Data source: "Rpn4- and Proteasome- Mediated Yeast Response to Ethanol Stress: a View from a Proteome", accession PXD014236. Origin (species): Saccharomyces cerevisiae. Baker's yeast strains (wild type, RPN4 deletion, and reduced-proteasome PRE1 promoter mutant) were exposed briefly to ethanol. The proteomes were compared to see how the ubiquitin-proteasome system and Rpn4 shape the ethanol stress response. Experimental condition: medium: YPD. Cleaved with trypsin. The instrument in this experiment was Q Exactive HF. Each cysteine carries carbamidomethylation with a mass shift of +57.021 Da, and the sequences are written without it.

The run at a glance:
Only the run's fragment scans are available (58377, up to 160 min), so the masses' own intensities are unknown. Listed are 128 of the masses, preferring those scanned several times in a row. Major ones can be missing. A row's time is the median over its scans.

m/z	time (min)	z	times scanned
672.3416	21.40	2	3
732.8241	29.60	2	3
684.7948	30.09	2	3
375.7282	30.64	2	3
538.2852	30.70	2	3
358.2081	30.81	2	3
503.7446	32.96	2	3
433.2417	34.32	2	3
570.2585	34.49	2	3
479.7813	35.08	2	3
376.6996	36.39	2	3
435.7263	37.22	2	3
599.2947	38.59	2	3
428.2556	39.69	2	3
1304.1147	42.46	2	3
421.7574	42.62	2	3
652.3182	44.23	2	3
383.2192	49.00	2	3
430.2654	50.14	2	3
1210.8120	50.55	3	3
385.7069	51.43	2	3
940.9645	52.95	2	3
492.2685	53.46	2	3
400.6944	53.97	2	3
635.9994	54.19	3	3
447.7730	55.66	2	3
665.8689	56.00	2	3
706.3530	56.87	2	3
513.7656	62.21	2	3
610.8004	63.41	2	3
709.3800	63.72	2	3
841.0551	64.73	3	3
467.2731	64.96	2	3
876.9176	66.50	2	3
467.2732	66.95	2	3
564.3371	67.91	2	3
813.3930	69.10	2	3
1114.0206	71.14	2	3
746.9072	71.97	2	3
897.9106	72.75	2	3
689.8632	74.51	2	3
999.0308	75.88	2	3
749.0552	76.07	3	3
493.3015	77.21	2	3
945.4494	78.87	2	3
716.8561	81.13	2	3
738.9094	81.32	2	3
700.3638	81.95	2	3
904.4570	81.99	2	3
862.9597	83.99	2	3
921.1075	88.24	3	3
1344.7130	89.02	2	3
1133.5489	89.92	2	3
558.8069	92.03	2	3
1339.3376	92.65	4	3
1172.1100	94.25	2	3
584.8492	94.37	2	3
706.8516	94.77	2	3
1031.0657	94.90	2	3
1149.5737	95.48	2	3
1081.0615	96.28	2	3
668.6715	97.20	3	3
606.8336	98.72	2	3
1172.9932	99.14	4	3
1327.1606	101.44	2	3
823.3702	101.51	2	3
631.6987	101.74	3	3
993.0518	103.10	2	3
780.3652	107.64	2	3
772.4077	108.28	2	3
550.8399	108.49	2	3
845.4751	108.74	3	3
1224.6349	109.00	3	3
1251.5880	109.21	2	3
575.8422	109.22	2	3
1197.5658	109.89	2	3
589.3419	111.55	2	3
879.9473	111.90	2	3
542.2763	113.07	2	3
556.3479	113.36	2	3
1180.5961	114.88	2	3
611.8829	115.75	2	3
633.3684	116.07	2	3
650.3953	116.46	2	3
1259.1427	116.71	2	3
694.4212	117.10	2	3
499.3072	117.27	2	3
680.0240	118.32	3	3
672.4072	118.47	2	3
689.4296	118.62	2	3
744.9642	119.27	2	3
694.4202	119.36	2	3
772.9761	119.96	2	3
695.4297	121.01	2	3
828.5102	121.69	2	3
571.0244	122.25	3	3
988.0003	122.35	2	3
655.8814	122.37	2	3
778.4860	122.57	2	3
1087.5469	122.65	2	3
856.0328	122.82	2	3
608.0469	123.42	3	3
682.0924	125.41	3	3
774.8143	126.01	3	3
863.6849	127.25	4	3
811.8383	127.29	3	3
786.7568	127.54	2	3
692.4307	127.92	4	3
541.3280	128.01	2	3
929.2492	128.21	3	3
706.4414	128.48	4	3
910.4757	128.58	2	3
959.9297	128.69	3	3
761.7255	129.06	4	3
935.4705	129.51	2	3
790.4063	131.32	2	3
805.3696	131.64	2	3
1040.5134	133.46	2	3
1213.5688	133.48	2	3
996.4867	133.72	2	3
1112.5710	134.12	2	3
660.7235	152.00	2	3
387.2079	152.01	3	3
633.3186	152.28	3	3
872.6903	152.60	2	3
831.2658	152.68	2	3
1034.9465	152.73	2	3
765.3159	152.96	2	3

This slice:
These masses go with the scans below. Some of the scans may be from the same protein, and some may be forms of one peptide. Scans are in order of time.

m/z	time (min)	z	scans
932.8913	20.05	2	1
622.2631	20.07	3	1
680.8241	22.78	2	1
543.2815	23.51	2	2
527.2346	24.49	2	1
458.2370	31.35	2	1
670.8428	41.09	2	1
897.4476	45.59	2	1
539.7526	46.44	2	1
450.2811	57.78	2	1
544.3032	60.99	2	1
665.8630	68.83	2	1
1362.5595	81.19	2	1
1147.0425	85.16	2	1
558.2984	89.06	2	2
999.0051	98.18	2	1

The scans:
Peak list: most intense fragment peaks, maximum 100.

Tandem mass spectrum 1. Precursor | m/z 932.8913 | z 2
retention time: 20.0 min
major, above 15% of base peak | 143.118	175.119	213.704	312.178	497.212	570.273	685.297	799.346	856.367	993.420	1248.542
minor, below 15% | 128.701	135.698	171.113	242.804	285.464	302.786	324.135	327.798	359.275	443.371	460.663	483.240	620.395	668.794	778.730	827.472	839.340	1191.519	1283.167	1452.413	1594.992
Assignments: y1 (175.119), y2 (312.178), y4 (483.240), y5 (570.273), y6 (685.297), y7 (799.346), y8 (856.367), y9 (993.420), y9²⁺ (497.212), y11 (1191.519), y12 (1248.542), b2 (171.113), y8-NH3 (839.340), a2 (143.118)
Top hit: GLDDESGPTHGNDSGNHR
Estimated confidence: 99%
Runners-up: none close
Protein: ARS-binding factor 1 (ABF1, P14164)

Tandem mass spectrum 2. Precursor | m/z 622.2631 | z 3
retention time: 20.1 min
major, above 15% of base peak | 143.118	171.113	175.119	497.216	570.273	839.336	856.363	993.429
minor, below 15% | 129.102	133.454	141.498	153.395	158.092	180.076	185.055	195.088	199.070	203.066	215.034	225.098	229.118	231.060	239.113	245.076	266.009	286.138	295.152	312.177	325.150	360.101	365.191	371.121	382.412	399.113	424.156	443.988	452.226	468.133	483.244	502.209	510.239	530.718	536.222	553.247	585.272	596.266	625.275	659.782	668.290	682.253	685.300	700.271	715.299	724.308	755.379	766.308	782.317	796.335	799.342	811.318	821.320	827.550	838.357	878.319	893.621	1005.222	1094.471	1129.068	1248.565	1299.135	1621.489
The same neutral mass as scan 1, at another charge and at about the same time. Shared peaks include scan 1's y2, y4, y5, y6, y7, y8, y9 and y9²⁺.
Assignments: y1 (175.119), y2 (312.177), y4 (483.244), y5 (570.273), y6 (685.300), y7 (799.342), y8 (856.363), y9 (993.429), y9²⁺ (497.216), y10 (1094.471), y11²⁺ (596.266), y13²⁺ (668.290), b2 (171.113), b3 (286.138), y1-NH3 (158.092), y2-NH3 (295.152), y5-NH3 (553.247), y7-NH3 (782.317), y8-H2O (838.357), y8-NH3 (839.336), y13-NH3²⁺ (659.782), a2 (143.118), internal-DS-H2O (185.055), internal-HG (195.088), internal-DS (203.066), internal-LD (229.118), internal-DD (231.060), internal-TH (239.113), internal-DE (245.076), internal-DDE (360.101), internal-HGND (424.156)
Top hit: GLDDESGPTHGNDSGNHR
Estimated confidence: 99%
Runners-up: none close
Protein: ARS-binding factor 1 (ABF1, P14164)

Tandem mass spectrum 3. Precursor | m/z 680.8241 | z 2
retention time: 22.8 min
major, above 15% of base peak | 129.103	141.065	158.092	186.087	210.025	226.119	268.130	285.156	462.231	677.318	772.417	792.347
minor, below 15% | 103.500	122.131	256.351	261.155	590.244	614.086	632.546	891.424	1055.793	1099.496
Assignments: y2 (261.155), y4 (462.231), y6 (677.318), y7 (792.347), y8 (891.424), b2 (186.087), b3 (285.156), y1-H2O (129.103), b3-NH3 (268.130), a2 (158.092)
Top hit: NAVANVDSQSNNK
Estimated confidence: 99%
Runners-up: none close
Protein: ARS-binding factor 1 (ABF1, P14164)

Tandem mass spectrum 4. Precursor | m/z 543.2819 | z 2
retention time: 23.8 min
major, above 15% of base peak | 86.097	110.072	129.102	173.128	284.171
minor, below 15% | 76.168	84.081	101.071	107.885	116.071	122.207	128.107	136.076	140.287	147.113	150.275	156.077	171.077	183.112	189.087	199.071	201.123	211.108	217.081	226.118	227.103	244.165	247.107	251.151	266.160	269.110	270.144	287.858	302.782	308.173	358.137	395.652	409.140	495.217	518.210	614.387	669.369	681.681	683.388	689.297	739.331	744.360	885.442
Assignments: y1 (147.113), y2 (284.171), y6 (669.369), y8 (885.442), b2 (201.123), y1-H2O (129.102), y2-H2O (266.160), b2-H2O (183.112), b3-H2O (270.144), a2 (173.128), internal-SE-CO (189.087), internal-SE-H2O (199.071), internal-SE (217.081), internal-LH (251.151), internal-GLH (308.173), immonium K-NH3 (84.081), immonium L/I (86.097), immonium H (110.072)
Top hit: SLSETNGLHK
Estimated confidence: 99%
Runners-up: none close
Protein: Probable proteasome subunit alpha type-7 (PRE10, P21242)

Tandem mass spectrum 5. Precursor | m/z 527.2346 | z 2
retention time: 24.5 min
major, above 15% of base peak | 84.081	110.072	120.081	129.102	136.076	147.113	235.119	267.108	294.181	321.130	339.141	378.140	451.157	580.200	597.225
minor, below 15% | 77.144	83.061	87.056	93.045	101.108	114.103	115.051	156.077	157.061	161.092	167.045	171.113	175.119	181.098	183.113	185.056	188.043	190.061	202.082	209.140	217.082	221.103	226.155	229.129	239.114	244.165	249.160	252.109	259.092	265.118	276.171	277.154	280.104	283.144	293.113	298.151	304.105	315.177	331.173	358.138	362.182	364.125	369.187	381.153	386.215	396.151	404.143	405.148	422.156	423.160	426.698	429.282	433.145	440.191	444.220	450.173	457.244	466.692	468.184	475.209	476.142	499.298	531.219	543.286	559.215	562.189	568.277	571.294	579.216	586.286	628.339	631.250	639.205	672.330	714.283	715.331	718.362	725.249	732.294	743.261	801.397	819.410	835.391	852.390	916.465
Assignments: y1 (147.113), y2 (294.181), y3 (457.244), y4 (586.286), y5 (715.331), y6 (852.390), y6²⁺ (426.698), b2 (202.082), b3 (339.141), b4 (468.184), b5 (597.225), y1-H2O (129.102), y2-H2O (276.171), y2-NH3 (277.154), y4-H2O (568.277), y7-NH3²⁺ (475.209), b2-NH3 (185.056), b3-H2O (321.130), b4-H2O (450.173), b4-NH3 (451.157), b5-H2O (579.216), b5-NH3 (580.200), b6-NH3 (743.261), a4 (440.191), internal-HE-CO (239.114), internal-NH (252.109), internal-EE (259.092), internal-EY-CO (265.118), internal-HE (267.108), internal-EY (293.113), internal-HEE-H2O (378.140), internal-NHE (381.153), internal-HEE (396.151), internal-EEY-H2O (404.143), internal-EEY (422.156), internal-HEEY (559.215), immonium K-NH3 (84.081), immonium N (87.056), immonium K (101.108), immonium H (110.072), immonium F (120.081), immonium Y (136.076)
Top hit: SNHEEYFK
Estimated confidence: 99%
Runners-up: none close
Protein: Valine--tRNA ligase, mitochondrial (VAS1, P07806)

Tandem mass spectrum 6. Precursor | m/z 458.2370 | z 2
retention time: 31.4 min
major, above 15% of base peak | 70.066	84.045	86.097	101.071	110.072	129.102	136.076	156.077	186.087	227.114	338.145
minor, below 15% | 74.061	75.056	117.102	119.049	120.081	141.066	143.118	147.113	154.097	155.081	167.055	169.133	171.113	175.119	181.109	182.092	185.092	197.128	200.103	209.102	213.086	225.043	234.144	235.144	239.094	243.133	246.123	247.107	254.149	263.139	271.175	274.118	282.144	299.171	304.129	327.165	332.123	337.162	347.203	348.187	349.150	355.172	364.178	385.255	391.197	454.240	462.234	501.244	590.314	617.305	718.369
Assignments: y1 (156.077), y2 (227.114), y3 (355.172), y4 (454.240), y5 (617.305), b2 (171.113), b3 (299.171), b4 (462.234), y2-H2O (209.102), y3-H2O (337.162), y3-NH3 (338.145), b3-NH3 (282.144), a2 (143.118), a3 (271.175), internal-GQ (186.087), internal-QA (200.103), internal-YV-CO (235.144), internal-YV (263.139), internal-GQY (349.150), internal-QYV (391.197), immonium Q-NH3 (84.045), immonium L/I (86.097), immonium Q (101.071), immonium H (110.072), immonium Y (136.076)
Top hit: LGQYVQAH
Estimated confidence: 99%
Runners-up: none close
Protein: Probable proteasome subunit alpha type-7 (PRE10, P21242)

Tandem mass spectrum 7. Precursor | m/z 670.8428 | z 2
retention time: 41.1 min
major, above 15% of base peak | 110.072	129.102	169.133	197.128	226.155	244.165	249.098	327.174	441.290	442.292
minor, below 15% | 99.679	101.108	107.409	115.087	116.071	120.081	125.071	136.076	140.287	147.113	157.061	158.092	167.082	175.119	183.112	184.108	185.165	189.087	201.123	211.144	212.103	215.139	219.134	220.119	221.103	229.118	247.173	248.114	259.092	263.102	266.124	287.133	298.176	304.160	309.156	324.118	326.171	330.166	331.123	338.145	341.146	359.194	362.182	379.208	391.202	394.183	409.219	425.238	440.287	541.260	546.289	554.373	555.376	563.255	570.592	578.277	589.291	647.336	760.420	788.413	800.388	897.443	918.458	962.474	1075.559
Assignments: y1 (175.119), y2 (304.160), y4 (546.289), y5 (647.336), y6 (760.420), y8 (962.474), y9 (1075.559), b2 (266.124), b3 (379.208), y1-NH3 (158.092), y2-NH3 (287.133), b2-H2O (248.114), b2-NH3 (249.098), b3-NH3 (362.182), b5-H2O (563.255), internal-DIT (330.166), immonium H (110.072)
Top hit: QHLSDITLEER
Estimated confidence: 99%
Runners-up: none close
Protein: ARS-binding factor 1 (ABF1, P14164)

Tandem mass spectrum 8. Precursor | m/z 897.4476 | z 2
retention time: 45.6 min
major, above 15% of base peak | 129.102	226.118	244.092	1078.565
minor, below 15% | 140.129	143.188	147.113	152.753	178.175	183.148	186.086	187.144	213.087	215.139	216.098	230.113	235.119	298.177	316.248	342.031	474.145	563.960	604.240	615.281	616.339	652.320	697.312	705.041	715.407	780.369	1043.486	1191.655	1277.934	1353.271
Assignments: y5 (616.339), y6 (715.407), y9 (1078.565), b2 (244.092), b4 (474.145), b6-H2O (697.312), a2 (216.098), internal-PH (235.119)
Top hit: NEDDKLPHEVAEQLR isolated at M+1
Estimated confidence: 90%
Runners-up: none close
Protein: ARS-binding factor 1 (ABF1, P14164)

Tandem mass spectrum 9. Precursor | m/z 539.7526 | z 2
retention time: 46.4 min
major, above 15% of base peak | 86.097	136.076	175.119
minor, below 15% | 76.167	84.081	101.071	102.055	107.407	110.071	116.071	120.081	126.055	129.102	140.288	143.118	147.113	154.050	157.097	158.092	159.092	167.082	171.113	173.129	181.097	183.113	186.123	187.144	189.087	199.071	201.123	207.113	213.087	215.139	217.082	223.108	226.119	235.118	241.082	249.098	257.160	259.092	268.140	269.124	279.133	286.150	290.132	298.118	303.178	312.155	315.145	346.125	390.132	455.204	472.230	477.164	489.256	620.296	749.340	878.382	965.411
Assignments: y1 (175.119), y2 (303.178), y3 (489.256), y4 (620.296), y5 (749.340), y6 (878.382), y7 (965.411), b2 (201.123), y1-NH3 (158.092), y2-NH3 (286.150), y3-NH3 (472.230), b2-H2O (183.113), b3-H2O (312.155), a2 (173.129), internal-SE-CO (189.087), internal-SE-H2O (199.071), internal-SE (217.082), internal-EE-H2O (241.082), internal-EE (259.092), internal-WQ (315.145), internal-SEE (346.125), internal-EEM (390.132), internal-SEEM (477.164), immonium L/I (86.097), immonium Q (101.071), immonium E (102.055), immonium W (159.092)
Top hit: ISEEMWQR
Estimated confidence: 99%
Runners-up: none close
Protein: Valine--tRNA ligase, mitochondrial (VAS1, P07806)

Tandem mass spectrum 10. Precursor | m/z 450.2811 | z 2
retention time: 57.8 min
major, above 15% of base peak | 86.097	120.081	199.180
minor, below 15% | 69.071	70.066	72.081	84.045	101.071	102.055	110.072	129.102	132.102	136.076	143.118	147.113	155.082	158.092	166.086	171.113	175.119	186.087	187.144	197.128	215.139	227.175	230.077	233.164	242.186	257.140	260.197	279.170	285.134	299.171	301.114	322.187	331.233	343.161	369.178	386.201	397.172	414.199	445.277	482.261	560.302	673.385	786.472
Assignments: y1 (147.113), y2 (260.197), y3 (331.233), y4 (445.277), y5 (560.302), y6 (673.385), y7 (786.472), b2 (227.175), y1-H2O (129.102), y2-H2O (242.186), a2 (199.180), internal-NA-CO (158.092), internal-NA (186.087), internal-DN (230.077), internal-NAL (299.171), internal-DNA (301.114), internal-LDN (343.161), internal-LDNA (414.199), immonium L/I (86.097)
Top hit: ILLDNALK
Estimated confidence: 98%
Runners-up: none close
Protein: Valine--tRNA ligase, mitochondrial (VAS1, P07806)

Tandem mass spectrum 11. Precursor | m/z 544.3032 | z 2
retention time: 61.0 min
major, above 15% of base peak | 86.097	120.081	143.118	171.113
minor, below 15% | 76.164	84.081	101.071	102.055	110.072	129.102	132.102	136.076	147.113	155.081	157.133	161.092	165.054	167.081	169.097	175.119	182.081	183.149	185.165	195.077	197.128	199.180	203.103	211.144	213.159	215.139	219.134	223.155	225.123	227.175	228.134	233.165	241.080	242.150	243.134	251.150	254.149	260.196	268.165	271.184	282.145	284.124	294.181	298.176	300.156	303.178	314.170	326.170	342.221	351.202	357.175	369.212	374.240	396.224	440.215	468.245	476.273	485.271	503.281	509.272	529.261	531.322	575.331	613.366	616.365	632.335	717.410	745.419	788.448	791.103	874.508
Assignments: y1 (147.113), y2 (260.196), y3 (374.240), y4 (503.281), y5 (616.365), y6 (717.410), y7 (788.448), b2 (171.113), b3 (300.156), y1-H2O (129.102), y4-H2O (485.271), b3-H2O (282.145), a2 (143.118), internal-TI-H2O (197.128), internal-TI (215.139), internal-LE-H2O (225.123), internal-NL (228.134), internal-LE (243.134), internal-LEA (314.170), internal-IEN (357.175), immonium K-NH3 (84.081), immonium L/I (86.097), immonium E (102.055)
Top hit: GLEATIENLK
Estimated confidence: 99%
Runners-up: none close
Protein: Valine--tRNA ligase, mitochondrial (VAS1, P07806)

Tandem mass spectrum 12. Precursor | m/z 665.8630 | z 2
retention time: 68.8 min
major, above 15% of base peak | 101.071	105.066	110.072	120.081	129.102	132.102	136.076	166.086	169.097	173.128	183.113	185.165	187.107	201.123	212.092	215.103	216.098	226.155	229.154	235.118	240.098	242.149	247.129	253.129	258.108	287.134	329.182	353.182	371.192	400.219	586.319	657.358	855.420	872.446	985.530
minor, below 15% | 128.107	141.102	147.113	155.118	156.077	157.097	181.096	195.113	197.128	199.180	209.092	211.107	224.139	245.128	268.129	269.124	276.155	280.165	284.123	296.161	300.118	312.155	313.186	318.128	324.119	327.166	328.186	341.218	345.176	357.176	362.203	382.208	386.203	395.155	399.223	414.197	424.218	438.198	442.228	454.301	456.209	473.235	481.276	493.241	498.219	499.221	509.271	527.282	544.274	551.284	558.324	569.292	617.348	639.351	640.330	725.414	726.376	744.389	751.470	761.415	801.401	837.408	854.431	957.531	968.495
Assignments: y1 (132.102), y2 (247.129), b3 (345.176), b4 (473.235), b5 (586.319), b6 (657.358), b6²⁺ (329.182), b7 (744.389), b8 (872.446), b9 (985.530), y3-H2O (328.186), b3-H2O (327.166), b4-NH3 (456.209), b5-NH3 (569.292), b6-H2O (639.351), b6-NH3 (640.330), b7-H2O (726.376), b8-H2O (854.431), b8-NH3 (855.420), b9-NH3 (968.495), a5 (558.324), a9 (957.531), internal-ASQ-H2O (269.124), internal-ASQ (287.134), internal-QLA (313.186), internal-QLV (341.218), internal-EQL-H2O (353.182), internal-EQL (371.192), internal-KEQ (386.203), internal-QLAS (400.219), internal-EQLA (442.228), immonium Q (101.071)
Top hit: SKEQLASQLVDL
Estimated confidence: 98%
Runners-up: none close
Protein: Large ribosomal subunit protein uL29A (RPL35A, P0CX84)

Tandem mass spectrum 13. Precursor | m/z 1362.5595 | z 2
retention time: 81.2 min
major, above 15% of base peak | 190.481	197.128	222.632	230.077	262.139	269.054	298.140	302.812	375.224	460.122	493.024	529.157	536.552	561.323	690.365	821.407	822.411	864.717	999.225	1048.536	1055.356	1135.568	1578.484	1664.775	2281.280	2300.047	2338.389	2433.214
Assignments: y2 (262.139), y3 (375.224), y5 (561.323), y6 (690.365), y7 (821.407), y9 (1048.536), y10 (1135.568), b2 (230.077), b5-NH3 (529.157), y7 13C (822.411)
Top hit: NDSNDDNNGNNNNDASNLMESVLDK isolated at M+1
Estimated confidence: 85%
Runners-up: none close
Protein: ARS-binding factor 1 (ABF1, P14164)

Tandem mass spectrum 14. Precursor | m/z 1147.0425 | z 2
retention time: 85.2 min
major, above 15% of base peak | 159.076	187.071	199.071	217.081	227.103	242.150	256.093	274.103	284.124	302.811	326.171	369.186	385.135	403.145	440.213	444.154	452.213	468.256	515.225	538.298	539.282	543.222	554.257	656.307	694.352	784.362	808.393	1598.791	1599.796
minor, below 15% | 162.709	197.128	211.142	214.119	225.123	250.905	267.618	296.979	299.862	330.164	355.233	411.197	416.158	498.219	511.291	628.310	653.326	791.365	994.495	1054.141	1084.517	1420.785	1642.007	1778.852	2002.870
Assignments: y3 (369.186), y4 (468.256), y6 (694.352), y7 (808.393), y9 (994.495), b2 (187.071), b3 (274.103), b4 (403.145), y7-NH3 (791.365), b3-H2O (256.093), b4-H2O (385.135), b5-H2O (498.219), a2 (159.076), internal-SE-H2O (199.071), internal-IP (211.142), internal-VN (214.119), internal-SE (217.081), internal-PE (227.103), internal-LQ (242.150), internal-PEG (284.124), internal-PEV (326.171), internal-SEI (330.164), internal-VNPE (440.213), internal-PEGC (444.154), internal-PEVNV (539.282), internal-PEGCV (543.222), internal-PEGCVL (656.307)
Top hit: DASEIPEGCVLQSVNPEVNVH
Estimated confidence: 90%
Runners-up: none close
Protein: Valine--tRNA ligase, mitochondrial (VAS1, P07806)

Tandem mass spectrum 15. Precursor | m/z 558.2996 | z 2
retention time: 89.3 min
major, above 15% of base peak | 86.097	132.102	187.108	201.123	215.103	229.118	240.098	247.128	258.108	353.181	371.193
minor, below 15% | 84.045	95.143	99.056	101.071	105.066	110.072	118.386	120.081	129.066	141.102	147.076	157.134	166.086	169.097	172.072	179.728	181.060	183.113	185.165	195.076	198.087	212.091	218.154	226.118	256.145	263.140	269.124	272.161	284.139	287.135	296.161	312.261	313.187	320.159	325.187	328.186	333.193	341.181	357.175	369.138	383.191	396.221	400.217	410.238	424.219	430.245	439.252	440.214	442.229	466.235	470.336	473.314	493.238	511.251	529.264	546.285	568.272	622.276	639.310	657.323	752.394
Compared with scan 12, this peptide measures about 215.13 Da lighter. Recurring here: that scan's y1 and y2. Moved by the same mass: scan 12's b4 to 258.108 (b2 here), b5 to 371.193 (b3 here), b6 to 442.229 (b4 here), b7 to 529.264 (b5 here), b8 to 657.323 (b6 here).
Assignments: y1 (132.102), y2 (247.128), b2 (258.108), b3 (371.193), b4 (442.229), b5 (529.264), b6 (657.323), y2-H2O (229.118), y3-H2O (328.186), b2-H2O (240.098), b3-H2O (353.181), b4-H2O (424.219), b5-H2O (511.251), b6-H2O (639.310), b7-H2O (752.394), internal-VD-CO (187.108), internal-VD (215.103), internal-ASQ-H2O (269.124), internal-LAS (272.161), internal-ASQ (287.135), internal-QLA (313.187), internal-QLAS (400.217), immonium E-H2O (84.045), immonium L/I (86.097), immonium Q (101.071)
Top hit: EQLASQLVDL
Estimated confidence: 99%
Runners-up: none close
Protein: Large ribosomal subunit protein uL29A (RPL35A, P0CX84)

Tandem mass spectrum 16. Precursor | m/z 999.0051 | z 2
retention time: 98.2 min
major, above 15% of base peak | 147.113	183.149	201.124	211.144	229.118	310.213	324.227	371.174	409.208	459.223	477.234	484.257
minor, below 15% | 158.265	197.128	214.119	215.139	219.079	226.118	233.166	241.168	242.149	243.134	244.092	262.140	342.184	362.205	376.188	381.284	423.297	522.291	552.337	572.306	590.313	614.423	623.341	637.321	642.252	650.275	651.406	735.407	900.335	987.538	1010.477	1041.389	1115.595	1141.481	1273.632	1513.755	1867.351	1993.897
Assignments: y1 (147.113), y5 (614.423), y8 (987.538), y10 (1115.595), y13 (1513.755), b2 (211.144), b3 (324.227), b4 (484.257), b9 (1010.477), a2 (183.149), internal-EL-CO (215.139), internal-LQ (242.149), internal-EL (243.134), internal-GAD (244.092), internal-LCP (371.174), internal-PDWGAD (642.252)
Top hit: PILCPDWGADEELQLIK
Estimated confidence: 90%
Runners-up: none close
Protein: SAGA complex subunit ADA2 (ADA2, Q02336)

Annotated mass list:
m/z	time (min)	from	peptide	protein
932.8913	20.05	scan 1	GLDDESGPTHGNDSGNHR	ABF1
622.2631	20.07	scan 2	GLDDESGPTHGNDSGNHR	ABF1
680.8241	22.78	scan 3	NAVANVDSQSNNK	ABF1
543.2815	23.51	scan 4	SLSETNGLHK	PRE10
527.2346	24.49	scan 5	SNHEEYFK	VAS1
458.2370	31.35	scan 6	LGQYVQAH	PRE10
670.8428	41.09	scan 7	QHLSDITLEER	ABF1
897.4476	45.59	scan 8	NEDDKLPHEVAEQLR isolated at M+1	ABF1
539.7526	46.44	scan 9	ISEEMWQR	VAS1
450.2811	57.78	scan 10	ILLDNALK	VAS1
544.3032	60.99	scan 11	GLEATIENLK	VAS1
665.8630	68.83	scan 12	SKEQLASQLVDL	RPL35A
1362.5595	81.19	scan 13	NDSNDDNNGNNNNDASNLMESVLDK isolated at M+1	ABF1
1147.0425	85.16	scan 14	DASEIPEGCVLQSVNPEVNVH	VAS1
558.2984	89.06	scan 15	EQLASQLVDL	RPL35A
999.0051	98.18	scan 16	PILCPDWGADEELQLIK	ADA2

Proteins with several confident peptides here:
- Scans 1, 2, 3, 7, 8 and 13: 5 peptides of ARS-binding factor 1 (ABF1, P14164). These scans cover residues 202-219, 249-261, 494-518 and 627-652 of its 731 residues.
- Scans 4 and 6: 2 peptides of Probable proteasome subunit alpha type-7 (PRE10, P21242). These scans cover residues 116-123 and 220-229 of its 288 residues.
- Scans 5, 9, 10, 11 and 14: 5 peptides of Valine--tRNA ligase, mitochondrial (VAS1, P07806). These scans cover residues 891-898, 907-914, 976-983, 1007-1027 and 1091-1100 of its 1104 residues.
- Scans 12 and 15: 2 peptides of Large ribosomal subunit protein uL29A (RPL35A, P0CX84). These scans cover residues 13-24 of its 120 residues.